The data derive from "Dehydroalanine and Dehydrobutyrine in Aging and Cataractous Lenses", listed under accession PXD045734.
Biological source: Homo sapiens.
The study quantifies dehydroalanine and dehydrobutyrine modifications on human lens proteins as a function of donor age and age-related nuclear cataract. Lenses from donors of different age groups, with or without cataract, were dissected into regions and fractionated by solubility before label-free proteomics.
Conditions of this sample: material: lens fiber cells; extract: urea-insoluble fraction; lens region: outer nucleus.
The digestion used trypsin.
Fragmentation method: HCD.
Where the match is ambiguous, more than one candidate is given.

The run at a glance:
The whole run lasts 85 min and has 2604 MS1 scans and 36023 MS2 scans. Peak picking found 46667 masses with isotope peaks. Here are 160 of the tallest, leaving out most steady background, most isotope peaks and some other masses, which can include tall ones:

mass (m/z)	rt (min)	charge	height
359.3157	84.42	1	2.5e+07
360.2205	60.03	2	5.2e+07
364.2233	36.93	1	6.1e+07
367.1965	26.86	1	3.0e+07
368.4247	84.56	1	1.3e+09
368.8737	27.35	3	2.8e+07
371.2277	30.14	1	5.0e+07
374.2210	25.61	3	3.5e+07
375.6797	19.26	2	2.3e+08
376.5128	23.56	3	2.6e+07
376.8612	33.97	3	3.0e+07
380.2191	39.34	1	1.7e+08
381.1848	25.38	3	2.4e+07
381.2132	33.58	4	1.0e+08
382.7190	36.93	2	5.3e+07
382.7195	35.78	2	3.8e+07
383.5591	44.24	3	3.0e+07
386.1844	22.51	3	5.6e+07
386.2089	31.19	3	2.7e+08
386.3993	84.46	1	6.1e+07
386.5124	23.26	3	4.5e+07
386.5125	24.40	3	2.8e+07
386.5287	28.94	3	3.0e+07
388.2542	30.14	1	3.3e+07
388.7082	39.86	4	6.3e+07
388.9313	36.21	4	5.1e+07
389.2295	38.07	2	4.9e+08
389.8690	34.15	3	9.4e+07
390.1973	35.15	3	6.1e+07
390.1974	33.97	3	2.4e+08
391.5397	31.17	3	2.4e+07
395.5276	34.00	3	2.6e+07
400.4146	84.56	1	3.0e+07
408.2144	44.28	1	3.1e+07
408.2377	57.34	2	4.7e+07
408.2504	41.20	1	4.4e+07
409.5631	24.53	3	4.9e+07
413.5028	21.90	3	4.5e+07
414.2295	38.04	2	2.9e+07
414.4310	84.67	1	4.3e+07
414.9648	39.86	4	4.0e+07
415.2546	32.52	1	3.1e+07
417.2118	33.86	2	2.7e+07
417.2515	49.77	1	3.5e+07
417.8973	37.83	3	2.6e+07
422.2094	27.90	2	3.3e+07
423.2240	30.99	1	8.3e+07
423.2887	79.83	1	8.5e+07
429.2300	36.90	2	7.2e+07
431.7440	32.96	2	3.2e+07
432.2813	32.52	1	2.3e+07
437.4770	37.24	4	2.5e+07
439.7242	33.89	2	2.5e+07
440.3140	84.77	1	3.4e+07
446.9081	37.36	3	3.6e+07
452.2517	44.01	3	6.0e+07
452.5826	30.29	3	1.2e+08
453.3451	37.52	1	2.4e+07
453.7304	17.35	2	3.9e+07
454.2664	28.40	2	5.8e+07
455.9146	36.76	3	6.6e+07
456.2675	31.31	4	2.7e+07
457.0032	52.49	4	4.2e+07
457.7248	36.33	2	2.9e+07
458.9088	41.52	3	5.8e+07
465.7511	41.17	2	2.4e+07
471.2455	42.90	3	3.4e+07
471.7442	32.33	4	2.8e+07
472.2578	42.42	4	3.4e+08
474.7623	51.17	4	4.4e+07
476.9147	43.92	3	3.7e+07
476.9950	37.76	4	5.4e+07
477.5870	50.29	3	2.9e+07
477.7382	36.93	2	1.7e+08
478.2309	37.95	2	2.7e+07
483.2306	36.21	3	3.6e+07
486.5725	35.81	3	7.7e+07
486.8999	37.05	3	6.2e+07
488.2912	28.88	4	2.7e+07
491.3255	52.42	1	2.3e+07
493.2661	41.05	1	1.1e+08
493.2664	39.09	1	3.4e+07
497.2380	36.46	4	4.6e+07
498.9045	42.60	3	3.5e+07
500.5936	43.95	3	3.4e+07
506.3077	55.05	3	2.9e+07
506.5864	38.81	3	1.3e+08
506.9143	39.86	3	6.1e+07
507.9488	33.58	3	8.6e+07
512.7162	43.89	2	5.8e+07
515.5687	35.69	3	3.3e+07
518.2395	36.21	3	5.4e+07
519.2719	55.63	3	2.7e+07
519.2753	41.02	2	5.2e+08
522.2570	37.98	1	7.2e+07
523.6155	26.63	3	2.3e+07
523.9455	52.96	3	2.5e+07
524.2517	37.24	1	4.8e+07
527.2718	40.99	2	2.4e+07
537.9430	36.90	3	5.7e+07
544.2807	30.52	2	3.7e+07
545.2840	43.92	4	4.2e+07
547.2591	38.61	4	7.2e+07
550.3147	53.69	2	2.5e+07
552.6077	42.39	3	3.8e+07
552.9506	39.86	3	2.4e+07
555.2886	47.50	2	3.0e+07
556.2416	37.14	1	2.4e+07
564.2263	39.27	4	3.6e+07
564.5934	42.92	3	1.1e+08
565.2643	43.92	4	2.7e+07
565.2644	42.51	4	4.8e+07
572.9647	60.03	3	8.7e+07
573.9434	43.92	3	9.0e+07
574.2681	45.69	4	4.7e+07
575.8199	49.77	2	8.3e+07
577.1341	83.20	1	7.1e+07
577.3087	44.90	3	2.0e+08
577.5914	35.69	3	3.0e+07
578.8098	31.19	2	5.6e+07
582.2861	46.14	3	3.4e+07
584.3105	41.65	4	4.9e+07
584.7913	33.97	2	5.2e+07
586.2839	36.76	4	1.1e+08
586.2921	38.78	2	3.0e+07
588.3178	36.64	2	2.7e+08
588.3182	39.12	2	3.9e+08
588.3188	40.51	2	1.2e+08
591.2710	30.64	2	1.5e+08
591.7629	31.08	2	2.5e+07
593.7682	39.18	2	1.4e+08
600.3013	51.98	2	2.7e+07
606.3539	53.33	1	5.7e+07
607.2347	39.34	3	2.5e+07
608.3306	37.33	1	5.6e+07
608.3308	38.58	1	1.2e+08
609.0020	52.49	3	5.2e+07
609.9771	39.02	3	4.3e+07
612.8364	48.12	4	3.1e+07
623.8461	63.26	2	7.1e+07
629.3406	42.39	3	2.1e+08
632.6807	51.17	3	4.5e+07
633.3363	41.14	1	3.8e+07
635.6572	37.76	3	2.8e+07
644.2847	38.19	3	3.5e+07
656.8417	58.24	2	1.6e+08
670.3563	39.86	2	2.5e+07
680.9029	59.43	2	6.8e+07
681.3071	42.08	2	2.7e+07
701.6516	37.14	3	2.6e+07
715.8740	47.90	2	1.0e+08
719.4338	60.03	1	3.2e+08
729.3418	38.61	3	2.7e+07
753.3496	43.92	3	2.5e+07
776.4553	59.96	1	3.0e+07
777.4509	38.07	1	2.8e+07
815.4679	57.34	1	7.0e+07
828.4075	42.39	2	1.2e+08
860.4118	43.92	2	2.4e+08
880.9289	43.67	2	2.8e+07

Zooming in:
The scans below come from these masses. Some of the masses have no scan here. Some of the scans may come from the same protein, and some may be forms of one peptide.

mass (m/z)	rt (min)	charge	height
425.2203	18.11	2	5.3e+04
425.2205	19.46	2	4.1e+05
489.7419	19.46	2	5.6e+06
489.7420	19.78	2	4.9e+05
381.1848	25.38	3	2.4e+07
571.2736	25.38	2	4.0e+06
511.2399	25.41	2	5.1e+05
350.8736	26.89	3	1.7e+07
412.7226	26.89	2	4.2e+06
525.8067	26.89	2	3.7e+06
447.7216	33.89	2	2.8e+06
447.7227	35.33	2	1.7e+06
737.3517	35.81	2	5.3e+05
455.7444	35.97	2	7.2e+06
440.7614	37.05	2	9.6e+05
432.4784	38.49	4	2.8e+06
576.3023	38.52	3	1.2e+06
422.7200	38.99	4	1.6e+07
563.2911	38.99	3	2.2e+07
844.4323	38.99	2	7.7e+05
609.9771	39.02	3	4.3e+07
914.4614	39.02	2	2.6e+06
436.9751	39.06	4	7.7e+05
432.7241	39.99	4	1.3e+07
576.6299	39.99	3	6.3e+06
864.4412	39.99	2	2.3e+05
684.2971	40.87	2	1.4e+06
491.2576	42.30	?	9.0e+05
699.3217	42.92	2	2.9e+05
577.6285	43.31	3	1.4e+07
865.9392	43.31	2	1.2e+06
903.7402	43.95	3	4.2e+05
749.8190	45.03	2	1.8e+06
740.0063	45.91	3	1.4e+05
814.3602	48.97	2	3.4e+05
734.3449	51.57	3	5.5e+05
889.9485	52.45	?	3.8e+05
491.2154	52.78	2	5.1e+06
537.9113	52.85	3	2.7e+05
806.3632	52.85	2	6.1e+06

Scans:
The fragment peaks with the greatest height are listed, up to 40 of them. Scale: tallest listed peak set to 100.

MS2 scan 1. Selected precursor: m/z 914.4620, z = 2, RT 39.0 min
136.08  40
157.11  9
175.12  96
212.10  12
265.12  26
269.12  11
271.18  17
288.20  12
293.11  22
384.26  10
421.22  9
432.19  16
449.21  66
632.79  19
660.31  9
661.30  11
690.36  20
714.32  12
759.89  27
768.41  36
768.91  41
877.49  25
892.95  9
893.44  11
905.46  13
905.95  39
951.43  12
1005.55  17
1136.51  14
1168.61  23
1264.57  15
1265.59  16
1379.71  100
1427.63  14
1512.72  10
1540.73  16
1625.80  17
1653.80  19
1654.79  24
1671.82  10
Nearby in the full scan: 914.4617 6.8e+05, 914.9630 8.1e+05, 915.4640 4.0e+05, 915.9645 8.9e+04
Fragment annotation: 136.08 is immonium Y, 157.11 is y1-H2O, 175.12 is y1, 212.10 is internal-PN, 265.12 is a2, 271.18 is y2-NH3, 288.20 is y2, 293.11 is b2, 384.26 is y3-NH3, 421.22 is a3, 432.19 is b3-NH3, 449.21 is b3, 632.79 is b10 2+, 660.31 is b5, 690.36 is y11 2+, 714.32 is b11 2+, 759.89 is y12-NH3 2+, 768.41 is y12 2+, 768.91 is y12 2+ isotope, 877.49 is y7, 905.46 is prec-H2O 2+, 905.95 is prec-NH3 2+, 951.43 is b7, 1005.55 is y8, 1136.51 is b9, 1168.61 is y9, 1264.57 is b10, 1379.71 is y11, 1427.63 is b11, 1512.72 is a12, 1540.73 is b12, 1625.80 is a13, 1653.80 is b13
Best match: YERPNYQGQQYLLR, probability 99%
Protein: Gamma-crystallin C (CRYGC, P07315)

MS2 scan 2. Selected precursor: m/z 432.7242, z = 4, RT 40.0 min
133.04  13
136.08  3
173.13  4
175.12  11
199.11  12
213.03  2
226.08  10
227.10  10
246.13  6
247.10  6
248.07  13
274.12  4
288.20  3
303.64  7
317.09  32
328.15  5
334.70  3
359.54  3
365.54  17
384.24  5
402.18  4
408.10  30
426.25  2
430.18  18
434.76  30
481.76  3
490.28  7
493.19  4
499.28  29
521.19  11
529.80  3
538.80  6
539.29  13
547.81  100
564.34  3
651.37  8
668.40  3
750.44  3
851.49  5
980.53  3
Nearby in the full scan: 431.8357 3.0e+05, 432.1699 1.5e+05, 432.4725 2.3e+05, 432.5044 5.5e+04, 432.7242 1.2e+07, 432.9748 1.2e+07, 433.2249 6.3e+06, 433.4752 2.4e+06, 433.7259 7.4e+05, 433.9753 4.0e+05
Fragment annotation: 133.04 is immonium C(cam), 175.12 is y1, 199.11 is internal-PQ(deam)-CO, 227.10 is internal-PQ(deam), 246.13 is internal-C(cam)L-CO, 248.07 is b2, 274.12 is internal-C(cam)L, 288.20 is y2, 328.15 is internal-PQ(deam)T, 334.70 is y5 2+, 365.54 is y9 3+, 384.24 is y6 2+, 408.10 is b3, 426.25 is y7-NH3 2+, 434.76 is y7 2+, 490.28 is y8-H2O 2+, 493.19 is a4, 499.28 is y8 2+, 521.19 is b4, 538.80 is y9-H2O 2+, 539.29 is y9-NH3 2+, 547.81 is y9 2+, 564.34 is y4-NH3, 651.37 is y5-NH3, 668.40 is y5, 750.44 is y6-NH3, 851.49 is y7-NH3, 980.53 is y8-NH3
Best match: SC(cam)C(cam)LIPQ(deam)TVSHRLR, probability 99%
Protein: Gamma-crystallin C (CRYGC, P07315)

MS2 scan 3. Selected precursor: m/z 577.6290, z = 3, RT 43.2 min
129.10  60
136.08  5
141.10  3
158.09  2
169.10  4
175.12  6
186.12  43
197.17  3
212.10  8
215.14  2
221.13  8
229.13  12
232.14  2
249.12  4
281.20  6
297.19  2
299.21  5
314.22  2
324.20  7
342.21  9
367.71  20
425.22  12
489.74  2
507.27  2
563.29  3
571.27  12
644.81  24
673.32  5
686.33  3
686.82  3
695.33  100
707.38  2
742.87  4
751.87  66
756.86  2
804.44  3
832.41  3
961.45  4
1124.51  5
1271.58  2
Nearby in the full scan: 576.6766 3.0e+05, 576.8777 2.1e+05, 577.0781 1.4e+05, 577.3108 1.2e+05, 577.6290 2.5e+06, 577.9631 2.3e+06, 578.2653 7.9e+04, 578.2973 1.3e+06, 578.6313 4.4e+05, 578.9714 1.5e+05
Fragment annotation: 136.08 is immonium Y, 158.09 is y1-NH3, 175.12 is y1, 212.10 is b2-NH3, 215.14 is internal-IT, 221.13 is internal-TF-CO, 229.13 is b2, 232.14 is y2, 249.12 is internal-TF, 314.22 is a3, 324.20 is b3-H2O, 342.21 is b3, 367.71 is y6 2+, 425.22 is y7 2+, 489.74 is y8 2+, 507.27 is y4, 571.27 is y9 2+, 644.81 is y10 2+, 686.82 is y11-NH3 2+, 695.33 is y11 2+, 742.87 is y12-H2O 2+, 751.87 is y12 2+, 832.41 is y7-NH3, 961.45 is y8-NH3, 1124.51 is y9-NH3, 1271.58 is y10-NH3
Best match: GK(carb)ITFYEDRAFQGR, probability 60% / (carb)-GKITFYEDRAFQGR, probability 30%
The doubt is over which residue is modified.
Protein: Gamma-crystallin C (CRYGC, P07315) (or a close relative)

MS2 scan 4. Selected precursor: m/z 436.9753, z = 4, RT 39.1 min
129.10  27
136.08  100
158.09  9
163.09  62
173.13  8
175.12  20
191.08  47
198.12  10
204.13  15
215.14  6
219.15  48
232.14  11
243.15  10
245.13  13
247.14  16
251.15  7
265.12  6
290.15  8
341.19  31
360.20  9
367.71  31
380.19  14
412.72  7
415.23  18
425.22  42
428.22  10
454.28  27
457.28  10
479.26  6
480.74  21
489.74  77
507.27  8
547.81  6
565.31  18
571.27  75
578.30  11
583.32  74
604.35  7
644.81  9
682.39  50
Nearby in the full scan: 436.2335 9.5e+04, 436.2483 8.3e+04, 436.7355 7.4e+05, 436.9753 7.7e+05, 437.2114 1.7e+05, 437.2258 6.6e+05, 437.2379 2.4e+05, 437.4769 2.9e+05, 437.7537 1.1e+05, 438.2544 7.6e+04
Fragment annotation: 136.08 is immonium Y, 158.09 is y1-NH3, 175.12 is y1, 215.14 is internal-IT, 232.14 is y2, 243.15 is b2, 360.20 is y3, 367.71 is y6 2+, 425.22 is y7 2+, 457.28 is b4, 480.74 is y8-H2O 2+, 489.74 is y8 2+, 507.27 is y4, 571.27 is y9 2+, 578.30 is y5, 604.35 is b5, 644.81 is y10 2+
Best match: (cam)-GKITFYEDRAFQGR, probability 45% / GK(cam)ITFYEDRAFQGR, probability 25%
The doubt is over which residue is modified.
Protein: Gamma-crystallin C (CRYGC, P07315) (or a close relative), if the peptide is right

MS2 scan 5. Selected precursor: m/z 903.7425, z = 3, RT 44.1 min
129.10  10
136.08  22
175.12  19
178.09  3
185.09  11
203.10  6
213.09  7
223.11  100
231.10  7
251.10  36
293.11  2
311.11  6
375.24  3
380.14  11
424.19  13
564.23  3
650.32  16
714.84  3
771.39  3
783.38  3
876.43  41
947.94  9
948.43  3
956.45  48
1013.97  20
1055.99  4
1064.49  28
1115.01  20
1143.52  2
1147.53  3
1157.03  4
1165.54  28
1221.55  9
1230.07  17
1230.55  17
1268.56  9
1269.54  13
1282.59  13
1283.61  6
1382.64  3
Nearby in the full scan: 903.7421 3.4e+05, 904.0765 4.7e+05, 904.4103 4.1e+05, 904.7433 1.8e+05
Fragment annotation: 136.08 is immonium Y, 175.12 is y1, 185.09 is internal-TT-H2O, 203.10 is internal-TT, 213.09 is internal-ET-H2O, 223.11 is a2, 231.10 is internal-ET, 251.10 is b2, 293.11 is internal-YE, 375.24 is y3, 380.14 is b3, 564.23 is b5-H2O, 650.32 is y10 2+, 876.43 is y14 2+, 947.94 is y15-NH3 2+, 956.45 is y15 2+, 1013.97 is y16 2+, 1055.99 is y17-NH3 2+, 1064.49 is y17 2+, 1115.01 is y18 2+, 1157.03 is y19-NH3 2+, 1165.54 is y19 2+, 1221.55 is y20-NH3 2+, 1230.07 is y20 2+, 1282.59 is y10-NH3
Best match: SYETTTDC(cam)PNLQPYFSRC(cam)NSIR, probability 90%
Protein: Gamma-crystallin C (CRYGC, P07315)

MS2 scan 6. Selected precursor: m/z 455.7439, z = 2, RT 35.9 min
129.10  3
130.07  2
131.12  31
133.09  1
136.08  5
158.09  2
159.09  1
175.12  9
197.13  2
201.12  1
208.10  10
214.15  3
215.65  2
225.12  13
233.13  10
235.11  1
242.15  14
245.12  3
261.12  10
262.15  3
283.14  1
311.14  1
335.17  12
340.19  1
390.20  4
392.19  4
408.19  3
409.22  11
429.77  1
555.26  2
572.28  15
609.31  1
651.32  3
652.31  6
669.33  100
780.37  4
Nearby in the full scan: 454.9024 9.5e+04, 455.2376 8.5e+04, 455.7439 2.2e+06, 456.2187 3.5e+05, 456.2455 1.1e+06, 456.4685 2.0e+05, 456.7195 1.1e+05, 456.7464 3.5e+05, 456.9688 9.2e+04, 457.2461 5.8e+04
Fragment annotation: 136.08 is immonium Y, 158.09 is y1-NH3, 175.12 is y1, 214.15 is a2, 225.12 is b2-NH3, 233.13 is internal-PY-CO, 235.11 is internal-FS, 242.15 is b2, 245.12 is y2-NH3, 261.12 is internal-PY, 262.15 is y2, 283.14 is internal-YF-CO, 311.14 is internal-YF, 335.17 is y5 2+, 390.20 is y6-H2O 2+, 392.19 is y3-NH3, 408.19 is internal-PYF, 409.22 is y3, 555.26 is y4-NH3, 572.28 is y4, 651.32 is y5-H2O, 652.31 is y5-NH3, 669.33 is y5, 780.37 is y6-NH3
Best match: LQPYFSR, probability 99%
Protein: Gamma-crystallin C (CRYGC, P07315) (or a close relative)

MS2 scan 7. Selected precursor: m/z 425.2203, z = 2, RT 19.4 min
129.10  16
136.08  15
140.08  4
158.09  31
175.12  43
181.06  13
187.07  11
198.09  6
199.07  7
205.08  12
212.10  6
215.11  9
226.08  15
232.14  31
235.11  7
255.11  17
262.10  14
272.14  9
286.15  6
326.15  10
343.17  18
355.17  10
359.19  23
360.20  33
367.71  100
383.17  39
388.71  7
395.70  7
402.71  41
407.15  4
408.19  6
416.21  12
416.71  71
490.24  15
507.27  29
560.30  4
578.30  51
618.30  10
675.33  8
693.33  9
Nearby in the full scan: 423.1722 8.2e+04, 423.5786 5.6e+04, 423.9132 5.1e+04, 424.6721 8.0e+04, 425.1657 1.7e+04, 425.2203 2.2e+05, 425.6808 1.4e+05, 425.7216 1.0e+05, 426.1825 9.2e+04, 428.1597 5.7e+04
Fragment annotation: 158.09 is y1-NH3, 175.12 is y1, 215.11 is y2-NH3, 232.14 is y2, 255.11 is b2-NH3, 272.14 is b2, 326.15 is b3-NH3, 343.17 is b3, 359.19 is y6-NH3 2+, 360.20 is y3, 367.71 is y6 2+, 416.21 is prec-H2O 2+, 416.71 is prec-NH3 2+, 490.24 is b4, 507.27 is y4, 578.30 is y5, 618.30 is b5
Best match: DRAFQGR, probability 99%
Protein: Gamma-crystallin C (CRYGC, P07315) (or a close relative)

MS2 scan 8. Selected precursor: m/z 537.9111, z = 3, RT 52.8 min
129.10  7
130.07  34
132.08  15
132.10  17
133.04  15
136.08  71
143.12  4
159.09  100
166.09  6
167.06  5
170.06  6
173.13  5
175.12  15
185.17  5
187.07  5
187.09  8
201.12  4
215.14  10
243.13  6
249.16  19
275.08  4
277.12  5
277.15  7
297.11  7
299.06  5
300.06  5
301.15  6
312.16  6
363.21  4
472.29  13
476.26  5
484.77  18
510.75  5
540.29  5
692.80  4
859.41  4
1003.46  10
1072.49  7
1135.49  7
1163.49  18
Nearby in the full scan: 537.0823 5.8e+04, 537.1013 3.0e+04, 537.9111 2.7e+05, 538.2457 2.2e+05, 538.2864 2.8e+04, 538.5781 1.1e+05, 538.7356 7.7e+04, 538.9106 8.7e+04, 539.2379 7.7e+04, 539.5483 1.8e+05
Fragment annotation: 132.10 is y1, 133.04 is a1, 159.09 is immonium W, 275.08 is b2, 859.41 is b7, 1003.46 is b9, 1135.49 is a10, 1163.49 is b10
Best match: C(cam)NSIRVESGC(cam)WML, probability 40% / C(cam)NSIRVESGC(cam)WMI, probability 40%
These differ only by I and L, which have the same mass.
Protein: Gamma-crystallin C (CRYGC, P07315) (or a close relative), if the peptide is right

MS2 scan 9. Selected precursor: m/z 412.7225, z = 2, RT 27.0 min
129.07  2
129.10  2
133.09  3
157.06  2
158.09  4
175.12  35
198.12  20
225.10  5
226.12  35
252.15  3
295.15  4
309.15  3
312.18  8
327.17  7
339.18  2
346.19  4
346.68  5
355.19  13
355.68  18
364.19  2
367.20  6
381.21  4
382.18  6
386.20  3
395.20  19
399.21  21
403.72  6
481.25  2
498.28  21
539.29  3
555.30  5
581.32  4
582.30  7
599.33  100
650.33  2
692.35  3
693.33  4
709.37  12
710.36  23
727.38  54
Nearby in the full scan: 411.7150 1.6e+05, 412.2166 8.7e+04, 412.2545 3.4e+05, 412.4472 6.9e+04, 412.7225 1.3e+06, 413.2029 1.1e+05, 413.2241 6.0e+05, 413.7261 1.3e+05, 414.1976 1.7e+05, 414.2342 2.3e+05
Fragment annotation: 158.09 is y1-NH3, 175.12 is y1, 198.12 is a2, 225.10 is internal-SH, 226.12 is b2, 295.15 is y2-NH3, 309.15 is b3-H2O, 312.18 is y2, 327.17 is b3, 355.19 is y6-H2O 2+, 355.68 is y6-NH3 2+, 364.19 is y6 2+, 382.18 is y3-NH3, 399.21 is y3, 403.72 is prec-H2O 2+, 481.25 is y4-NH3, 498.28 is y4, 581.32 is y5-H2O, 582.30 is y5-NH3, 599.33 is y5, 650.33 is b6, 709.37 is y6-H2O, 710.36 is y6-NH3, 727.38 is y6
Best match: PQTVSHR, probability 99%
Protein: Gamma-crystallin C (CRYGC, P07315)

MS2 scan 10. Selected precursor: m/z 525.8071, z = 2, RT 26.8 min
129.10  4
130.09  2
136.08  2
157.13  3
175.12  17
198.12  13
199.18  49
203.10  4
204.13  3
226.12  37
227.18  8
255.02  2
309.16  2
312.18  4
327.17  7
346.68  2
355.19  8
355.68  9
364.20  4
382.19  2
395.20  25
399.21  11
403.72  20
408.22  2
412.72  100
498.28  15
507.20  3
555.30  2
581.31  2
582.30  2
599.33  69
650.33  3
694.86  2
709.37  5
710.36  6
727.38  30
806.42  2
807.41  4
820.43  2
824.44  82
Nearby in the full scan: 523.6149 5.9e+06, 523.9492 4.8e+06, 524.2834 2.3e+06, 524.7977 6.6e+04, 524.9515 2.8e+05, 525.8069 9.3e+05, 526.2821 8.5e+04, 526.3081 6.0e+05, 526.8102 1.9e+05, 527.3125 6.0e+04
Against scan 9, this peptide measures about 226.17 Da heavier. The two peak together, so the shorter may have broken off the longer in the ion source. Shared peaks include that scan's y1, y2, y3, y4, y5, y6 and y6 2+.
Fragment annotation: 175.12 is y1, 198.12 is internal-PQ-CO, 199.18 is a2, 226.12 is internal-PQ, 227.18 is b2, 309.16 is internal-PQT-H2O, 312.18 is y2, 327.17 is internal-PQT, 355.19 is y6-H2O 2+, 355.68 is y6-NH3 2+, 364.20 is y6 2+, 382.19 is y3-NH3, 399.21 is y3, 403.72 is y7-H2O 2+, 412.72 is y7 2+, 498.28 is y4, 581.31 is y5-H2O, 582.30 is y5-NH3, 599.33 is y5, 650.33 is internal-PQTVSH, 709.37 is y6-H2O, 710.36 is y6-NH3, 727.38 is y6, 806.42 is y7-H2O, 807.41 is y7-NH3, 824.44 is y7
Best match: LIPQTVSHR, probability 99%
Protein: Gamma-crystallin C (CRYGC, P07315)

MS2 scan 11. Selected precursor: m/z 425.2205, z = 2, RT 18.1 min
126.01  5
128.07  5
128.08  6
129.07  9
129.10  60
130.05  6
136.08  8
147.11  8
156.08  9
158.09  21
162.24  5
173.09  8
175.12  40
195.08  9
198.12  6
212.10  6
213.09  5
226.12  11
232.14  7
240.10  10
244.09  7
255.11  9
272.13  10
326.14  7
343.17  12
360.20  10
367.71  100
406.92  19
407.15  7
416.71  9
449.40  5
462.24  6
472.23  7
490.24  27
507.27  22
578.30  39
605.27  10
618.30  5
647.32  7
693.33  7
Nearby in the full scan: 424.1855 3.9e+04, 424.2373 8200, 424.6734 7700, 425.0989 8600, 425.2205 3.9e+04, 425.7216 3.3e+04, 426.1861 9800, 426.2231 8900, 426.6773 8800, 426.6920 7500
Same precursor as scan 7. The peaks in common include scan 7's b4, b5, y1, y2, y3, y4, y5 and y6 2+.
Fragment annotation: 158.09 is y1-NH3, 175.12 is y1, 232.14 is y2, 255.11 is b2-NH3, 272.13 is b2, 326.14 is b3-NH3, 343.17 is b3, 360.20 is y3, 367.71 is y6 2+, 416.71 is prec-NH3 2+, 472.23 is b4-H2O, 490.24 is b4, 507.27 is y4, 578.30 is y5, 618.30 is b5
Best match: DRAFQGR, probability 99%
Protein: Gamma-crystallin C (CRYGC, P07315) (or a close relative)

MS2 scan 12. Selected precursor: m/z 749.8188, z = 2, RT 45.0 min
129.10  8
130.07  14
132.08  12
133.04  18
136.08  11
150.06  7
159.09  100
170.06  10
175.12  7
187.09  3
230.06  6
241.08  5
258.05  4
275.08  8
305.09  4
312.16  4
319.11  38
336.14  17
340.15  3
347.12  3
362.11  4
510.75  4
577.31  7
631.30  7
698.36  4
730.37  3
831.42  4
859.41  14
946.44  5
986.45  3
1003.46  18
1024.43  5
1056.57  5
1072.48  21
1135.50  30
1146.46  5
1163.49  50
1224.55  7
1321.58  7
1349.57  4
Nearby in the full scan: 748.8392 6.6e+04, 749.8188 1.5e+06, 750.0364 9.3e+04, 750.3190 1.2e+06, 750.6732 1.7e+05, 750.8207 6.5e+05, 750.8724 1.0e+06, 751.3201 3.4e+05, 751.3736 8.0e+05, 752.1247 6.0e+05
Fragment annotation: 133.04 is a1, 150.06 is y1, 159.09 is immonium W, 258.05 is b2-NH3, 275.08 is b2, 305.09 is internal-SGC(cam), 336.14 is y2, 347.12 is internal-C(cam)W, 362.11 is b3, 631.30 is b5, 730.37 is b6, 831.42 is a7, 859.41 is b7, 946.44 is b8, 1003.46 is b9, 1024.43 is y8, 1135.50 is a10, 1146.46 is b10-NH3, 1163.49 is b10, 1224.55 is y10, 1321.58 is y11-NH3, 1349.57 is b11
Best match: C(cam)NSIRVESGC(cam)WM, probability 99%
Protein: Gamma-crystallin C (CRYGC, P07315) (or a close relative)

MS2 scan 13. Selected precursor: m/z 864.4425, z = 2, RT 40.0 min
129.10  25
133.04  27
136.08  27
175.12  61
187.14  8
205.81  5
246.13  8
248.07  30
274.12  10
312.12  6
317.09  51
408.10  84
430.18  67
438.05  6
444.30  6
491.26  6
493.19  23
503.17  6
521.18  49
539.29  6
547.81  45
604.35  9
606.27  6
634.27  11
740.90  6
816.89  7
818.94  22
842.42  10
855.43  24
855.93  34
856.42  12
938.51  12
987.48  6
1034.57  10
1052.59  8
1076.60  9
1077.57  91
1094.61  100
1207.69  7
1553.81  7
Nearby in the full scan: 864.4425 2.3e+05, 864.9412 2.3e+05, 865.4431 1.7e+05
Same neutral mass as scan 2, in a different charge state and at about the same time. The peaks in common include scan 2's b2, b3, b4, y1 and y9 2+.
Fragment annotation: 133.04 is immonium C(cam), 175.12 is y1, 246.13 is internal-C(cam)L-CO, 248.07 is b2, 274.12 is internal-C(cam)L, 408.10 is b3, 444.30 is y3, 493.19 is a4, 503.17 is b4-H2O, 521.18 is b4, 547.81 is y9 2+, 604.35 is y10 2+, 606.27 is a5, 634.27 is b5, 740.90 is y12 2+, 855.43 is prec-H2O 2+, 855.93 is prec-NH3 2+, 1076.60 is y9-H2O, 1077.57 is y9-NH3, 1094.61 is y9, 1207.69 is y10
Best match: SC(cam)C(cam)LIPQ(deam)TVSHRLR, probability 80%
Protein: Gamma-crystallin C (CRYGC, P07315), if the peptide is right

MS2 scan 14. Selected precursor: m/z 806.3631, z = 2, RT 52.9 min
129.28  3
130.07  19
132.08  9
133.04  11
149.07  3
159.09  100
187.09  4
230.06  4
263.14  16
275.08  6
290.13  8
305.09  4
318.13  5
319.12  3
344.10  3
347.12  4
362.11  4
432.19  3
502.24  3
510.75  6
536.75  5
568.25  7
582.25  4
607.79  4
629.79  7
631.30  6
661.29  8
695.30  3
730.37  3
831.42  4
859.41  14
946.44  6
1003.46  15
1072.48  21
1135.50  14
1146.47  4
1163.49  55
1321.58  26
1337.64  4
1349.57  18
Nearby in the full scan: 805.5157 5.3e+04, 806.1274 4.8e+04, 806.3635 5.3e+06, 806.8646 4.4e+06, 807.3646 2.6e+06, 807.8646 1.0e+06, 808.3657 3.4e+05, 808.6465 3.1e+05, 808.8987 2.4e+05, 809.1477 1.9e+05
Fragment annotation: 133.04 is a1, 159.09 is immonium W, 263.14 is y2, 275.08 is b2, 290.13 is internal-WM-CO, 305.09 is internal-SGC(cam), 318.13 is internal-WM, 319.12 is internal-C(cam)W-CO, 344.10 is b3-H2O, 347.12 is internal-C(cam)W, 362.11 is b3, 502.24 is b9 2+, 582.25 is b10 2+, 631.30 is b5, 730.37 is b6, 831.42 is a7, 859.41 is b7, 946.44 is b8, 1003.46 is b9, 1135.50 is a10, 1146.47 is b10-NH3, 1163.49 is b10, 1321.58 is a11, 1337.64 is y11, 1349.57 is b11
Best match: C(cam)NSIRVESGC(cam)WML, probability 50% / C(cam)NSIRVESGC(cam)WMI, probability 50%
These differ only by I and L, which have the same mass.
Protein: Gamma-crystallin C (CRYGC, P07315) (or a close relative)

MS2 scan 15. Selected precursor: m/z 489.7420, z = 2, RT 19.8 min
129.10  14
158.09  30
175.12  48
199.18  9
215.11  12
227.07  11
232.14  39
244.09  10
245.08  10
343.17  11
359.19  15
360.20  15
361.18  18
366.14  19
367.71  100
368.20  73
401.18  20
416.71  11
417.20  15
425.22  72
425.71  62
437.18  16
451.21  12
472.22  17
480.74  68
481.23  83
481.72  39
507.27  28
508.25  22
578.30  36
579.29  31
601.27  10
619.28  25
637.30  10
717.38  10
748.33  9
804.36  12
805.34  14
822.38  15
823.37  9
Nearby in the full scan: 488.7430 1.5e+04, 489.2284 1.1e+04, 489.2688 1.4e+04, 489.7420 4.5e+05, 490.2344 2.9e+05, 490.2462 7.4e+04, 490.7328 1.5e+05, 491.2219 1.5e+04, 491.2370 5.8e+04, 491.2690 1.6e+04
Compared with scan 11, the neutral mass is about 129.04 Da heavier. Shared peaks include that scan's y1, y2, y3, y4, y5 and y6 2+. Moved by the same mass: that scan's b2 to 401.18 (b3 here), b4 to 619.28 (b5 here).
Fragment annotation: 158.09 is y1-NH3, 175.12 is y1, 215.11 is y2-NH3, 227.07 is b2-H2O, 232.14 is y2, 245.08 is b2, 343.17 is y3-NH3, 359.19 is y6-NH3 2+, 360.20 is y3, 367.71 is y6 2+, 401.18 is b3, 416.71 is y7-NH3 2+, 425.22 is y7 2+, 480.74 is prec-H2O 2+, 481.23 is prec-NH3 2+, 507.27 is y4, 578.30 is y5, 601.27 is b5-H2O, 619.28 is b5, 717.38 is y6-NH3, 804.36 is b7
Best match: EDRAFQGR, probability 99%
Protein: Gamma-crystallin C (CRYGC, P07315) (or a close relative)

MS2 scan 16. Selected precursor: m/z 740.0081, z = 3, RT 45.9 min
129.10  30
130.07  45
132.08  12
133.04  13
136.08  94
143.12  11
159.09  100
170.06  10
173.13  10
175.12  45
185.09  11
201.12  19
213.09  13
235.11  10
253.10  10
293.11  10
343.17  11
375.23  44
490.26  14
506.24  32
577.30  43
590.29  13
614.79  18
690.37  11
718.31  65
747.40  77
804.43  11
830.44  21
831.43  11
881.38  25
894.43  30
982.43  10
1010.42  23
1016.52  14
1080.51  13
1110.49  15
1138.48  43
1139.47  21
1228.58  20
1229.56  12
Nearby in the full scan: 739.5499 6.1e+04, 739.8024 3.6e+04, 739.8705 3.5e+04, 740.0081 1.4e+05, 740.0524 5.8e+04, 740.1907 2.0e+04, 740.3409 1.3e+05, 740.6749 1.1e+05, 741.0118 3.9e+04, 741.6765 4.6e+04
Fragment annotation: 136.08 is immonium Y, 159.09 is immonium W, 173.13 is internal-LS-CO, 175.12 is y1, 185.09 is internal-PD-CO, 201.12 is internal-LS, 213.09 is internal-PD, 293.11 is internal-EY, 343.17 is b3, 375.23 is y3, 490.26 is y4, 506.24 is b4, 577.30 is y5, 690.37 is y6, 718.31 is b6, 747.40 is y7, 830.44 is y8-CH4SO, 881.38 is b7, 894.43 is y8, 982.43 is a8, 1010.42 is b8, 1016.52 is y9-CH4SO, 1080.51 is y9, 1110.49 is a9, 1138.48 is b9
Best match: RGEYPDYQ(deam)QWM(ox)GLSDSIR, probability 95%
Protein: Gamma-crystallin C (CRYGC, P07315) (or a close relative)

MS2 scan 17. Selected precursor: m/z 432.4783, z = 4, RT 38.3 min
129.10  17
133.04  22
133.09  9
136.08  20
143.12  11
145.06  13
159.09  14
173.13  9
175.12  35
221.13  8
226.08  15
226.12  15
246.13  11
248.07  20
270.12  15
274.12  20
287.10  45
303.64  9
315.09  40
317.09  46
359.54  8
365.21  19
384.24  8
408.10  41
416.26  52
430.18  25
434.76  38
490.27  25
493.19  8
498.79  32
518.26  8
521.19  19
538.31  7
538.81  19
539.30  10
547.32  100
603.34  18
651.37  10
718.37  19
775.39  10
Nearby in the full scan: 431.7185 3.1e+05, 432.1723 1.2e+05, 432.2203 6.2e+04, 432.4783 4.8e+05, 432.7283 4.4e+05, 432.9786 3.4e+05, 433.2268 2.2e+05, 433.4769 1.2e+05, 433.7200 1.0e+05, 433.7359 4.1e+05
Against scan 2, this peptide measures about 0.98 Da lighter. Shared peaks include that scan's b2, b3, b4, y1, y6 2+ and y7 2+. Shifted by that mass, divided by the ion's charge: scan 2's y8 2+ to 498.79, y9 2+ to 547.32, y9 3+ to 365.21.
Fragment annotation: 133.04 is immonium C(cam), 175.12 is y1, 226.12 is internal-PQ, 246.13 is internal-C(cam)L-CO, 248.07 is b2, 274.12 is internal-C(cam)L, 365.21 is y9 3+, 384.24 is y6 2+, 408.10 is b3, 434.76 is y7 2+, 490.27 is y8-NH3 2+, 493.19 is a4, 498.79 is y8 2+, 518.26 is b13 3+, 521.19 is b4, 538.31 is y9-H2O 2+, 538.81 is y9-NH3 2+, 547.32 is y9 2+, 651.37 is y5-NH3
Best match: SC(cam)C(cam)LIPQTVSHRLR, probability 99%
Protein: Gamma-crystallin C (CRYGC, P07315)

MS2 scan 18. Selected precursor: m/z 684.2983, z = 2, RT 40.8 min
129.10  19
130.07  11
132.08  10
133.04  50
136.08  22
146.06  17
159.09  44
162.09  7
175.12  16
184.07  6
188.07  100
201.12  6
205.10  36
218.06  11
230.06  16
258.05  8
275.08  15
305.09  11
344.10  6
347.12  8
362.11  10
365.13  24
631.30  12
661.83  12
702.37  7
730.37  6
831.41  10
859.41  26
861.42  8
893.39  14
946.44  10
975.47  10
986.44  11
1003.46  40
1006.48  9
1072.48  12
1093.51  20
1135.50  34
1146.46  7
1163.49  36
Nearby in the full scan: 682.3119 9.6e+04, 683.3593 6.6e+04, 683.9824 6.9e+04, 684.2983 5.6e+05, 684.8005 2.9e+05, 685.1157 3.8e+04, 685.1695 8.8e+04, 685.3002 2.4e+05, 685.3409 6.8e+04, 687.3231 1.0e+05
Compared with scan 12, this peptide measures about 131.04 Da lighter. The peaks in common include that scan's b2, b3, b5, b6, b7, b8, b9 and b10. Shifted by that mass: scan 12's y2 to 205.10 (y1 here), y8 to 893.39 (y7 here), y10 to 1093.51 (y9 here).
Fragment annotation: 133.04 is a1, 159.09 is immonium W, 201.12 is internal-SI, 205.10 is y1, 218.06 is internal-GC(cam), 258.05 is b2-NH3, 275.08 is b2, 305.09 is internal-SGC(cam), 344.10 is b3-H2O, 347.12 is y2-H2O, 362.11 is b3, 365.13 is y2, 631.30 is b5, 702.37 is a6, 730.37 is b6, 831.41 is a7, 859.41 is b7, 893.39 is y7, 946.44 is b8, 975.47 is a9, 986.44 is b9-NH3, 1003.46 is b9, 1006.48 is y8, 1093.51 is y9, 1135.50 is a10, 1146.46 is b10-NH3, 1163.49 is b10
Best match: C(cam)NSIRVESGC(cam)W, probability 99%
Protein: Gamma-crystallin C (CRYGC, P07315) (or a close relative)

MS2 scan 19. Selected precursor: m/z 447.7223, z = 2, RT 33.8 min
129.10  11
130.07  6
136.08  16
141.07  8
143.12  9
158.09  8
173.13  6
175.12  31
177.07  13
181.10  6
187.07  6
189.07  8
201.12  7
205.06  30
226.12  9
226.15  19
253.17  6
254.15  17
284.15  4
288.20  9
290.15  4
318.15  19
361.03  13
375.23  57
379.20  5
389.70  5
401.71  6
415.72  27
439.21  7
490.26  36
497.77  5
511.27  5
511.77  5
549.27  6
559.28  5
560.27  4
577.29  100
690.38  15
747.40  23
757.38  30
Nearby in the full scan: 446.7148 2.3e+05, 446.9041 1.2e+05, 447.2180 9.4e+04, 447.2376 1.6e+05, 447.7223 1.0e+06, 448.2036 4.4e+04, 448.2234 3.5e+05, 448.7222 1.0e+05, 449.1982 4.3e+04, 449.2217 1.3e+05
Relative to scan 16, this peptide measures about 1323.57 Da lighter. The peaks in common include scan 16's y1, y3, y4, y5, y6 and y7.
Fragment annotation: 141.07 is b2-CH4SO, 158.09 is y1-NH3, 173.13 is internal-LS-CO, 175.12 is y1, 177.07 is a2, 201.12 is internal-LS, 205.06 is b2, 254.15 is b3-CH4SO, 288.20 is y2, 290.15 is a3, 318.15 is b3, 375.23 is y3, 415.72 is prec-CH4SO 2+, 439.21 is prec-NH3 2+, 490.26 is y4, 559.28 is y5-H2O, 560.27 is y5-NH3, 577.29 is y5, 690.38 is y6, 747.40 is y7
Best match: M(ox)GLSDSIR, probability 99%
Protein: Gamma-crystallin C (CRYGC, P07315) (or a close relative)

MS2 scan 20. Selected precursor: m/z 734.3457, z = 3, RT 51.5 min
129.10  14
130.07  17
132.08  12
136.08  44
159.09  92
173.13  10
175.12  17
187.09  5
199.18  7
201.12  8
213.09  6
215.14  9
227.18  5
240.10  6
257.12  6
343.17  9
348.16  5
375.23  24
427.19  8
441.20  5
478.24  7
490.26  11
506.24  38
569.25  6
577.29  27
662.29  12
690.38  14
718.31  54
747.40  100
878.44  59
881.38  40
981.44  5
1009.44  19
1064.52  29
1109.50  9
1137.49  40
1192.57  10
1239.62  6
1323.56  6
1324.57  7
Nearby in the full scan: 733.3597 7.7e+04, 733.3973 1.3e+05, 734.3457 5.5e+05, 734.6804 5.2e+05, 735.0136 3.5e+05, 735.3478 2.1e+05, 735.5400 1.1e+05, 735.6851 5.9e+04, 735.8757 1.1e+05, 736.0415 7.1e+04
Compared with scan 16, the neutral mass is about 16.99 Da lighter. Recurring here: scan 16's b6, b7, y1, y3, y4, y5, y6 and y7.
Fragment annotation: 136.08 is immonium Y, 159.09 is immonium W, 173.13 is internal-LS-CO, 175.12 is y1, 201.12 is internal-LS, 213.09 is internal-PD, 257.12 is internal-QQ, 343.17 is b3, 375.23 is y3, 441.20 is b7 2+, 478.24 is a4, 490.26 is y4, 506.24 is b4, 569.25 is b9 2+, 577.29 is y5, 662.29 is b10 2+, 690.38 is y6, 718.31 is b6, 747.40 is y7, 878.44 is y8, 881.38 is b7, 981.44 is a8, 1009.44 is b8, 1064.52 is y9, 1109.50 is a9, 1137.49 is b9, 1192.57 is y10, 1323.56 is b10, 1324.57 is b10 isotope
Best match: RGEYPDYQQWMGLSDSIR, probability 99%
Protein: Gamma-crystallin C (CRYGC, P07315) (or a close relative)

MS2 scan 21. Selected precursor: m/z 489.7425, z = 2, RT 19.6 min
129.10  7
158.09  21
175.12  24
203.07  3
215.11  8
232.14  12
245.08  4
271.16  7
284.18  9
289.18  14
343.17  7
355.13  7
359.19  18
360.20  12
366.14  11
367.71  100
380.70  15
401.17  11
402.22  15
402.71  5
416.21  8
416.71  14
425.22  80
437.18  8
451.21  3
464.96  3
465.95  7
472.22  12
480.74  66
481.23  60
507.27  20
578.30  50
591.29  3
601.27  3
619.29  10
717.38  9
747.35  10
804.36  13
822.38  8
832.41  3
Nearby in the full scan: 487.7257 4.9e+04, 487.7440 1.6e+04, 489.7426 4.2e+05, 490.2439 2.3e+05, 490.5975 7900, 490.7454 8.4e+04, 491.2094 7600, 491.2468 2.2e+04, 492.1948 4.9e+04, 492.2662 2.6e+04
Same precursor as scan 15 and at about the same time. The peaks in common include scan 15's b7, y1, y2, y3, y4, y5, y6 2+ and y7 2+.
Fragment annotation: 158.09 is y1-NH3, 175.12 is y1, 215.11 is y2-NH3, 232.14 is y2, 245.08 is b2, 343.17 is y3-NH3, 359.19 is y6-NH3 2+, 360.20 is y3, 367.71 is y6 2+, 401.17 is b3, 416.21 is y7-H2O 2+, 416.71 is y7-NH3 2+, 425.22 is y7 2+, 480.74 is prec-H2O 2+, 481.23 is prec-NH3 2+, 507.27 is y4, 578.30 is y5, 591.29 is a5, 601.27 is b5-H2O, 619.29 is b5, 717.38 is y6-NH3, 747.35 is b6, 804.36 is b7, 832.41 is y7-NH3
Best match: EDRAFQGR, probability 99%
Protein: Gamma-crystallin C (CRYGC, P07315) (or a close relative)

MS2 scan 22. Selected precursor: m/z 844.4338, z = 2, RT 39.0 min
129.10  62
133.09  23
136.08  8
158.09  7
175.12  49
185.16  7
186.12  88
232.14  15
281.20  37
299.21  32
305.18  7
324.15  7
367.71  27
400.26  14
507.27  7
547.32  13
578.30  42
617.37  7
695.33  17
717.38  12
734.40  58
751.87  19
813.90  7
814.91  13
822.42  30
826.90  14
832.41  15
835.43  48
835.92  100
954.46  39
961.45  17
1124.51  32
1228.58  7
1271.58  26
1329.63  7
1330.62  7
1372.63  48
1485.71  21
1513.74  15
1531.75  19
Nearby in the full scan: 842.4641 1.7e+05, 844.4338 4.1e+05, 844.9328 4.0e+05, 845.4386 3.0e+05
Compared with scan 21, this peptide measures about 709.38 Da heavier. Recurring here: scan 21's y1, y2, y4 and y5. Shifted by that mass: scan 21's b2 to 954.46 (b8 here), b7 to 1513.74 (b13 here).
Fragment annotation: 136.08 is immonium Y, 158.09 is y1-NH3, 175.12 is y1, 186.12 is b2, 232.14 is y2, 281.20 is b3-H2O, 299.21 is b3, 400.26 is b4, 507.27 is y4, 547.32 is b5, 578.30 is y5, 695.33 is y11 2+, 717.38 is y6-NH3, 734.40 is y6, 751.87 is y12 2+, 832.41 is y7-NH3, 835.43 is prec-H2O 2+, 835.92 is prec-NH3 2+, 954.46 is b8, 961.45 is y8-NH3, 1124.51 is y9-NH3, 1271.58 is y10-NH3, 1372.63 is y11-NH3, 1485.71 is y12-NH3, 1513.74 is b13
Best match: GKITFYEDRAFQGR, probability 99%
Protein: Gamma-crystallin C (CRYGC, P07315) (or a close relative)

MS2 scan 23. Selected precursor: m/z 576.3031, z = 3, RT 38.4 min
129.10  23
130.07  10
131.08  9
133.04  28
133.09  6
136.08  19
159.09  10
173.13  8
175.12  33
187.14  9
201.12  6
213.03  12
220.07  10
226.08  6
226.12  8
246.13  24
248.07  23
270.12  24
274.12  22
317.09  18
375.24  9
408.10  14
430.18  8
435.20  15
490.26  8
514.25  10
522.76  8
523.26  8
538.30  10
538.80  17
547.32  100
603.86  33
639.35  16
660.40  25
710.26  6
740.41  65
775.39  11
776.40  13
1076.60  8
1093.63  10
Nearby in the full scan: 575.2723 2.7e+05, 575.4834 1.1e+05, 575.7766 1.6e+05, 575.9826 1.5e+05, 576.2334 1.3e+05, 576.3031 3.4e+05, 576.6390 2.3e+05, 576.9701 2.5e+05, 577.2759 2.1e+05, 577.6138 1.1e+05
Same neutral mass as scan 17, in a different charge state and at about the same time. Recurring here: scan 17's b2, b3, y1 and y9 2+.
Fragment annotation: 133.04 is immonium C(cam), 173.13 is internal-TV-CO, 175.12 is y1, 201.12 is internal-TV, 220.07 is a2, 226.12 is internal-PQ, 246.13 is internal-C(cam)L-CO, 248.07 is b2, 274.12 is internal-C(cam)L, 408.10 is b3, 538.80 is y9-NH3 2+, 547.32 is y9 2+, 603.86 is y10 2+, 660.40 is y11 2+, 740.41 is y12 2+, 1076.60 is y9-NH3, 1093.63 is y9
Best match: SC(cam)C(cam)LIPQTVSHRLR, probability 90%
Protein: Gamma-crystallin C (CRYGC, P07315)

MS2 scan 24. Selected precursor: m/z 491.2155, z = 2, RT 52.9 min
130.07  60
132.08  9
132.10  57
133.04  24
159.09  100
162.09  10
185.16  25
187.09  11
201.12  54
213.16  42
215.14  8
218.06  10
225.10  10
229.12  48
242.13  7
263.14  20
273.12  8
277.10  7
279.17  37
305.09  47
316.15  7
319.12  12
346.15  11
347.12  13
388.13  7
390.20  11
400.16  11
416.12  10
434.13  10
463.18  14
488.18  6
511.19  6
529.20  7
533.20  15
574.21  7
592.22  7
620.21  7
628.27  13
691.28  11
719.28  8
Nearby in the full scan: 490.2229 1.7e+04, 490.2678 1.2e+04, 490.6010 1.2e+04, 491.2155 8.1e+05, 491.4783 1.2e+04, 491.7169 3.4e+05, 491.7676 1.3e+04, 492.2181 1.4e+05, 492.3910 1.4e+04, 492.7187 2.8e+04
Fragment annotation: 132.10 is y1, 133.04 is immonium C(cam), 159.09 is immonium W, 201.12 is a2, 229.12 is b2, 263.14 is y2, 305.09 is internal-SGC(cam), 316.15 is b3, 434.13 is internal-ESGC(cam), 533.20 is b5, 691.28 is a6, 719.28 is b6
Best match: VESGC(cam)WML, probability 50% / VESGC(cam)WMI, probability 50%
These differ only by I and L, which have the same mass.
Protein: Gamma-crystallin C (CRYGC, P07315) (or a close relative)

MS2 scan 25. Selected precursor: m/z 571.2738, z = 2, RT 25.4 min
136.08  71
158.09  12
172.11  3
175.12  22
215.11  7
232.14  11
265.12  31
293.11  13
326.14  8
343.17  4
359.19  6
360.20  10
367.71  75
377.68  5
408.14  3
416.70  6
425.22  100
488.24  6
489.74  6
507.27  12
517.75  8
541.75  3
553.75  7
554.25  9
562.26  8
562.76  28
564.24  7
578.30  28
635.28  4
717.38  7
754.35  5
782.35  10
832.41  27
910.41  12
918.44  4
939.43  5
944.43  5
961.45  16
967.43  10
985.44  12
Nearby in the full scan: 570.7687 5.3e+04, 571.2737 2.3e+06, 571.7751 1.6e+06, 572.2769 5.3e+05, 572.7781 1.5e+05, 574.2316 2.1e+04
Relative to scan 21, the neutral mass is about 163.06 Da heavier. The peaks in common include that scan's y1, y2, y3, y4, y5, y6 2+ and y7 2+. Moved by the same mass: scan 21's b2 to 408.14 (b3 here), b3 to 564.24 (b4 here), b5 to 782.35 (b6 here), b6 to 910.41 (b7 here), b7 to 967.43 (b8 here).
Fragment annotation: 136.08 is immonium Y, 158.09 is y1-NH3, 175.12 is y1, 215.11 is y2-NH3, 232.14 is y2, 265.12 is a2, 293.11 is b2, 343.17 is y3-NH3, 359.19 is y6-NH3 2+, 360.20 is y3, 367.71 is y6 2+, 408.14 is b3, 416.70 is y7-NH3 2+, 425.22 is y7 2+, 489.74 is y8 2+, 507.27 is y4, 562.26 is prec-H2O 2+, 562.76 is prec-NH3 2+, 564.24 is b4, 578.30 is y5, 635.28 is b5, 717.38 is y6-NH3, 754.35 is a6, 782.35 is b6, 832.41 is y7-NH3, 910.41 is b7, 939.43 is a8, 961.45 is y8-NH3, 967.43 is b8
Best match: YEDRAFQGR, probability 99%
Protein: Gamma-crystallin C (CRYGC, P07315) (or a close relative)

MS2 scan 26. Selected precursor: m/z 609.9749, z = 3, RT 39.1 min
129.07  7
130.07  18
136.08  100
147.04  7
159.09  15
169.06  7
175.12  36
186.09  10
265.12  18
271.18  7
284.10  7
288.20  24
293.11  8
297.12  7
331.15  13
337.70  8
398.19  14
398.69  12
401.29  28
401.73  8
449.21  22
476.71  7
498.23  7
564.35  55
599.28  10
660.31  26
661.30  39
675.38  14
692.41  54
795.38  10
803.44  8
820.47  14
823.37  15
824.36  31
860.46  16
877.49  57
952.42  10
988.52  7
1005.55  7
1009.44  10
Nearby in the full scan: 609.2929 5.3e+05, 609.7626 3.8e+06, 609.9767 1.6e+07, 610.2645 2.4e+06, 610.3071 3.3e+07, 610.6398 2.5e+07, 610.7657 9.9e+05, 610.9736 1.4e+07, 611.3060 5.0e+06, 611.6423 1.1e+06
The same neutral mass as scan 1, in a different charge state and at about the same time. Shared peaks include scan 1's b2, b3, b5, y1, y2, y7 and y8.
Fragment annotation: 136.08 is immonium Y, 175.12 is y1, 186.09 is internal-QG, 265.12 is a2, 271.18 is y2-NH3, 288.20 is y2, 293.11 is b2, 401.29 is y3, 449.21 is b3, 564.35 is y4, 660.31 is b5, 675.38 is y5-NH3, 692.41 is y5, 795.38 is a6, 803.44 is y6-NH3, 820.47 is y6, 823.37 is b6, 860.46 is y7-NH3, 877.49 is y7, 988.52 is y8-NH3, 1005.55 is y8
Best match: YERPNYQGQQYLLR, probability 99%
Protein: Gamma-crystallin C (CRYGC, P07315)

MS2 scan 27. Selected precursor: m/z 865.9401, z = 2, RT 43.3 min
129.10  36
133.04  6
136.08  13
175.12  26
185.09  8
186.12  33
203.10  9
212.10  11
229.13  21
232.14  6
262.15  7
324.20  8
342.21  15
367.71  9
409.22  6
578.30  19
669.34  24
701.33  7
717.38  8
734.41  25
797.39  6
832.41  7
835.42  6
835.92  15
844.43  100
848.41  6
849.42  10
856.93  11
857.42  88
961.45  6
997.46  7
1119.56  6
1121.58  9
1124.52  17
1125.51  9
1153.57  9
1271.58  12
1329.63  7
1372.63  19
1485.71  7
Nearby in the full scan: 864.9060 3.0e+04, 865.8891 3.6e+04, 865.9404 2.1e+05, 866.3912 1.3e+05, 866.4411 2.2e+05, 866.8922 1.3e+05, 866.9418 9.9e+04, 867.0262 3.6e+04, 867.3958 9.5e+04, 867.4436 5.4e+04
Relative to scan 22, this peptide measures about 43.01 Da heavier. Recurring here: that scan's y1, y2, y5 and y6. Moved by the same mass: scan 22's b2 to 229.13, b3 to 342.21, b8 to 997.46.
Fragment annotation: 136.08 is immonium Y, 175.12 is y1, 212.10 is b2-NH3, 229.13 is b2, 232.14 is y2, 324.20 is b3-H2O, 342.21 is b3, 578.30 is y5, 717.38 is y6-NH3, 734.41 is y6, 832.41 is y7-NH3, 849.42 is y7, 856.93 is prec-H2O 2+, 857.42 is prec-NH3 2+, 961.45 is y8-NH3, 997.46 is b8, 1124.52 is y9-NH3, 1153.57 is b9, 1271.58 is y10-NH3, 1372.63 is y11-NH3, 1485.71 is y12-NH3
Best match: (carb)-GKITFYEDRAFQGR, probability 65% / GK(carb)ITFYEDRAFQGR, probability 25%
The doubt is over which residue is modified.
Protein: Gamma-crystallin C (CRYGC, P07315) (or a close relative)

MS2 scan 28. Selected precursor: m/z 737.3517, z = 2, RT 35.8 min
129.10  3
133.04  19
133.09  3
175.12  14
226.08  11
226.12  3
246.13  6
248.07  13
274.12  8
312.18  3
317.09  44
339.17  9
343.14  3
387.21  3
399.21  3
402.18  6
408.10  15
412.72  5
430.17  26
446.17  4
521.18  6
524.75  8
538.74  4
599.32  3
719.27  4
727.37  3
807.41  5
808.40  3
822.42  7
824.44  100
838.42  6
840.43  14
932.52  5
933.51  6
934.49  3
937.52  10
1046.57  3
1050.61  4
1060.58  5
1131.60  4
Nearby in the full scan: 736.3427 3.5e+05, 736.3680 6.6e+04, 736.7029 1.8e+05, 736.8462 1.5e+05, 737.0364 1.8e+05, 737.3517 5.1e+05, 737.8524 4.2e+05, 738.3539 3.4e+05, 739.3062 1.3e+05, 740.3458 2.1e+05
Fragment annotation: none made
Best match: not identified

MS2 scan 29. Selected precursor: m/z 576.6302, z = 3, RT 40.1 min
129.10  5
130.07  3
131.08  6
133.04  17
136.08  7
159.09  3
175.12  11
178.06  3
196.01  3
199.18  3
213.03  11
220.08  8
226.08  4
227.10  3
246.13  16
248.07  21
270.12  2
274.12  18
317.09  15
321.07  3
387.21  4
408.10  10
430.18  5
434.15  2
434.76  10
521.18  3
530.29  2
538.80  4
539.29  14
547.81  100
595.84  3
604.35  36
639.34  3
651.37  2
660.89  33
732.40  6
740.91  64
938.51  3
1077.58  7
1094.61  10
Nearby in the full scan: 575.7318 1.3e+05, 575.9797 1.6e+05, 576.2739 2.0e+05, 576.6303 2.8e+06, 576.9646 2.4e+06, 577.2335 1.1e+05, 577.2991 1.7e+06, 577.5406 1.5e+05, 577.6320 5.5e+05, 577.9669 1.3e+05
The same neutral mass as scan 2, in a different charge state and at about the same time. Shared peaks include scan 2's b2, b3, b4, y1, y7 2+ and y9 2+.
Fragment annotation: 133.04 is immonium C(cam), 175.12 is y1, 220.08 is a2, 227.10 is internal-PQ(deam), 246.13 is internal-C(cam)L-CO, 248.07 is b2, 274.12 is internal-C(cam)L, 321.07 is internal-C(cam)C(cam), 387.21 is internal-C(cam)LI, 408.10 is b3, 434.15 is internal-C(cam)C(cam)L, 434.76 is y7 2+, 521.18 is b4, 538.80 is y9-H2O 2+, 539.29 is y9-NH3 2+, 547.81 is y9 2+, 595.84 is y10-NH3 2+, 604.35 is y10 2+, 651.37 is y5-NH3, 660.89 is y11 2+, 732.40 is y12-NH3 2+, 740.91 is y12 2+, 1077.58 is y9-NH3, 1094.61 is y9
Best match: SC(cam)C(cam)LIPQ(deam)TVSHRLR, probability 90%
Protein: Gamma-crystallin C (CRYGC, P07315)

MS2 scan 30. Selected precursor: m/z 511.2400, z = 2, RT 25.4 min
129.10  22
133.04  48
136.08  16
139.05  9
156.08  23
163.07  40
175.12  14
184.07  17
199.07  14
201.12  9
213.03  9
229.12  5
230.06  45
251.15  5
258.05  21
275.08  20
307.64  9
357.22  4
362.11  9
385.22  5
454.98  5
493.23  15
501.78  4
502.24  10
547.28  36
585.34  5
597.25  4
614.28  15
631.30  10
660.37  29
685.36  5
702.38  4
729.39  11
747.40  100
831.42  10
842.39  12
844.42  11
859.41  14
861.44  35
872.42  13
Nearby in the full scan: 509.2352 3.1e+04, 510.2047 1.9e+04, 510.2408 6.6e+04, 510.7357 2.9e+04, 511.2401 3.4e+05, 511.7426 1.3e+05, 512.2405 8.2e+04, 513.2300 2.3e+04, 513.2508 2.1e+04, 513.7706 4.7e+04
Compared with scan 18, this peptide measures about 346.12 Da lighter. The peaks in common include that scan's b2, b3, b5 and b7. Shifted by that mass: that scan's y7 to 547.28 (y5 here), y8 to 660.37 (y6 here), y9 to 747.40 (y7 here).
Fragment annotation: 133.04 is a1, 163.07 is y2, 201.12 is internal-SI, 229.12 is internal-VE, 258.05 is b2-NH3, 275.08 is b2, 307.64 is b5-NH3 2+, 357.22 is internal-SIR, 362.11 is b3, 385.22 is internal-RVE, 502.24 is prec-H2O 2+, 547.28 is y5, 614.28 is b5-NH3, 631.30 is b5, 660.37 is y6, 729.39 is y7-H2O, 747.40 is y7, 831.42 is a7, 844.42 is y8-NH3, 859.41 is b7, 861.44 is y8
Best match: C(cam)NSIRVESG, probability 99%
Protein: Gamma-crystallin C (CRYGC, P07315) (or a close relative)

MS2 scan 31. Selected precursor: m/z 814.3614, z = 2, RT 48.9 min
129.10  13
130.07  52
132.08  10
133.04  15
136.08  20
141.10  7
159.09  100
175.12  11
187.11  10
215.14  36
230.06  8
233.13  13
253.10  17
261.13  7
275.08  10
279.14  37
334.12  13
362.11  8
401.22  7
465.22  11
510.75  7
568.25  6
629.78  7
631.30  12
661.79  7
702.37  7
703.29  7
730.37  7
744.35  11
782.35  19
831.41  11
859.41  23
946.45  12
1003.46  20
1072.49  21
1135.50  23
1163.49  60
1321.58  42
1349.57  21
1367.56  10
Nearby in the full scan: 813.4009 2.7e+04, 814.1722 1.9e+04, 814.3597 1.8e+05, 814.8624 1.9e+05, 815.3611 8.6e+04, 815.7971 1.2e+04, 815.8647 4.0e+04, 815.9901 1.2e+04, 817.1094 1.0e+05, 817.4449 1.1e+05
Fragment annotation: 133.04 is a1, 159.09 is immonium W, 215.14 is y2-CH4SO, 261.13 is y2-H2O, 275.08 is b2, 279.14 is y2, 334.12 is a3, 362.11 is b3, 401.22 is y3-CH4SO, 465.22 is y3, 568.25 is y9-H2O 2+, 631.30 is b5, 702.37 is a6, 730.37 is b6, 782.35 is prec-CH4SO 2+, 831.41 is a7, 859.41 is b7, 946.45 is b8, 1003.46 is b9, 1135.50 is y9-H2O, 1163.49 is b10, 1321.58 is a11, 1349.57 is b11
Best match: C(cam)NSIRVESGC(cam)WM(ox)L, probability 50% / C(cam)NSIRVESGC(cam)WM(ox)I, probability 50%
These differ only by I and L, which have the same mass.
Protein: Gamma-crystallin C (CRYGC, P07315) (or a close relative)

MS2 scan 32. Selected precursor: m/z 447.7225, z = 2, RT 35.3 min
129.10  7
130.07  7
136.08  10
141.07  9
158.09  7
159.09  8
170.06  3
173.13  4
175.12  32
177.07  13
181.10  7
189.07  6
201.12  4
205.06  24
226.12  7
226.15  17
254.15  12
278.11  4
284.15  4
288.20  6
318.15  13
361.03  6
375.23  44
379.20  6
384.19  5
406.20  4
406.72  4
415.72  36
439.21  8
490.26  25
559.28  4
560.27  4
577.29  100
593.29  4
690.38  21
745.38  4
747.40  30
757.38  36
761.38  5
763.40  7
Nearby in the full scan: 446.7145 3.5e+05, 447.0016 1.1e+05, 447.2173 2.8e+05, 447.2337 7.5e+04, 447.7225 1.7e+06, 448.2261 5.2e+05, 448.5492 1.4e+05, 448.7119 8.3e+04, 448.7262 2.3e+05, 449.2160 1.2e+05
Same precursor as scan 19, but 2 min later. The peaks in common include scan 19's b3, y1, y2, y3, y4, y5, y6 and y7.
Fragment annotation: 141.07 is b2-CH4SO, 158.09 is y1-NH3, 173.13 is internal-LS-CO, 175.12 is y1, 177.07 is a2, 201.12 is internal-LS, 205.06 is b2, 254.15 is b3-CH4SO, 288.20 is y2, 318.15 is b3, 375.23 is y3, 415.72 is prec-CH4SO 2+, 439.21 is prec-NH3 2+, 490.26 is y4, 559.28 is y5-H2O, 560.27 is y5-NH3, 577.29 is y5, 690.38 is y6, 747.40 is y7
Best match: M(ox)GLSDSIR, probability 99%
Protein: Gamma-crystallin C (CRYGC, P07315) (or a close relative)

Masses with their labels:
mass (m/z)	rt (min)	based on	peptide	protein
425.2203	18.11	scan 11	DRAFQGR	CRYGC (or a close relative)
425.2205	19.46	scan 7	DRAFQGR	CRYGC (or a close relative)
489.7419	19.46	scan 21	EDRAFQGR	CRYGC (or a close relative)
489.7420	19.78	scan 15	EDRAFQGR	CRYGC (or a close relative)
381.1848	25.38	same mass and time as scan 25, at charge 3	YEDRAFQGR	CRYGC (or a close relative)
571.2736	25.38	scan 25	YEDRAFQGR	CRYGC (or a close relative)
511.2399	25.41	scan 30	C(cam)NSIRVESG	CRYGC (or a close relative)
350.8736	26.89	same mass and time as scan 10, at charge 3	LIPQTVSHR	CRYGC
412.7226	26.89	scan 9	PQTVSHR	CRYGC
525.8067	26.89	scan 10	LIPQTVSHR	CRYGC
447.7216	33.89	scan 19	M(ox)GLSDSIR	CRYGC (or a close relative)
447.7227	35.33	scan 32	M(ox)GLSDSIR	CRYGC (or a close relative)
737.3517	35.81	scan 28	no label	-
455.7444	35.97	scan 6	LQPYFSR	CRYGC (or a close relative)
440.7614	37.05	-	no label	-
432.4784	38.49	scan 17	SC(cam)C(cam)LIPQTVSHRLR	CRYGC
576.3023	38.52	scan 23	SC(cam)C(cam)LIPQTVSHRLR	CRYGC
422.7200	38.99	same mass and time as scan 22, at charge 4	GKITFYEDRAFQGR	CRYGC (or a close relative)
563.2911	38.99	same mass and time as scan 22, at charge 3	GKITFYEDRAFQGR	CRYGC (or a close relative)
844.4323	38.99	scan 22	GKITFYEDRAFQGR	CRYGC (or a close relative)
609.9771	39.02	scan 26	YERPNYQGQQYLLR	CRYGC
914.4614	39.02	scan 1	YERPNYQGQQYLLR	CRYGC
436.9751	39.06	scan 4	(cam)-GKITFYEDRAFQGR (only a guess)	CRYGC (or a close relative), if the peptide is right
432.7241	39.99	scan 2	SC(cam)C(cam)LIPQ(deam)TVSHRLR	CRYGC
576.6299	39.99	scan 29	SC(cam)C(cam)LIPQ(deam)TVSHRLR	CRYGC
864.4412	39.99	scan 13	SC(cam)C(cam)LIPQ(deam)TVSHRLR (uncertain)	CRYGC, if the peptide is right
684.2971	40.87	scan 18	C(cam)NSIRVESGC(cam)W	CRYGC (or a close relative)
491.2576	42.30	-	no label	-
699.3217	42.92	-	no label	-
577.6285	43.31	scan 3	GK(carb)ITFYEDRAFQGR (site uncertain)	CRYGC (or a close relative)
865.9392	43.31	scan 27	(carb)-GKITFYEDRAFQGR (site uncertain)	CRYGC (or a close relative)
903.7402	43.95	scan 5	SYETTTDC(cam)PNLQPYFSRC(cam)NSIR	CRYGC
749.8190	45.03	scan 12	C(cam)NSIRVESGC(cam)WM	CRYGC (or a close relative)
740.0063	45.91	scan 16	RGEYPDYQ(deam)QWM(ox)GLSDSIR	CRYGC (or a close relative)
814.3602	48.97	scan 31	C(cam)NSIRVESGC(cam)WM(ox)L (I or L uncertain)	CRYGC (or a close relative)
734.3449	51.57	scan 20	RGEYPDYQQWMGLSDSIR	CRYGC (or a close relative)
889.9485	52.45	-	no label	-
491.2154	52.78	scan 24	VESGC(cam)WML (I or L uncertain)	CRYGC (or a close relative)
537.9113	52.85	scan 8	C(cam)NSIRVESGC(cam)WML (only a guess)	CRYGC (or a close relative), if the peptide is right
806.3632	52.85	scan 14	C(cam)NSIRVESGC(cam)WML (I or L uncertain)	CRYGC (or a close relative)

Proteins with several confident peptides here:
- Scans 1, 2, 3, 5, 6, 7, 9, 10, 11, 12, 14, 15, 16, 17, 18, 19, 20, 21, 22, 23, 24, 25, 26, 27, 29, 30, 31 and 32: 17 peptides of Gamma-crystallin C (CRYGC, P07315). These scans cover residues 2-91 of its 174 residues. 12 of the peptides could also come from a close relative. Scans 4, 8 and 13 may belong here too.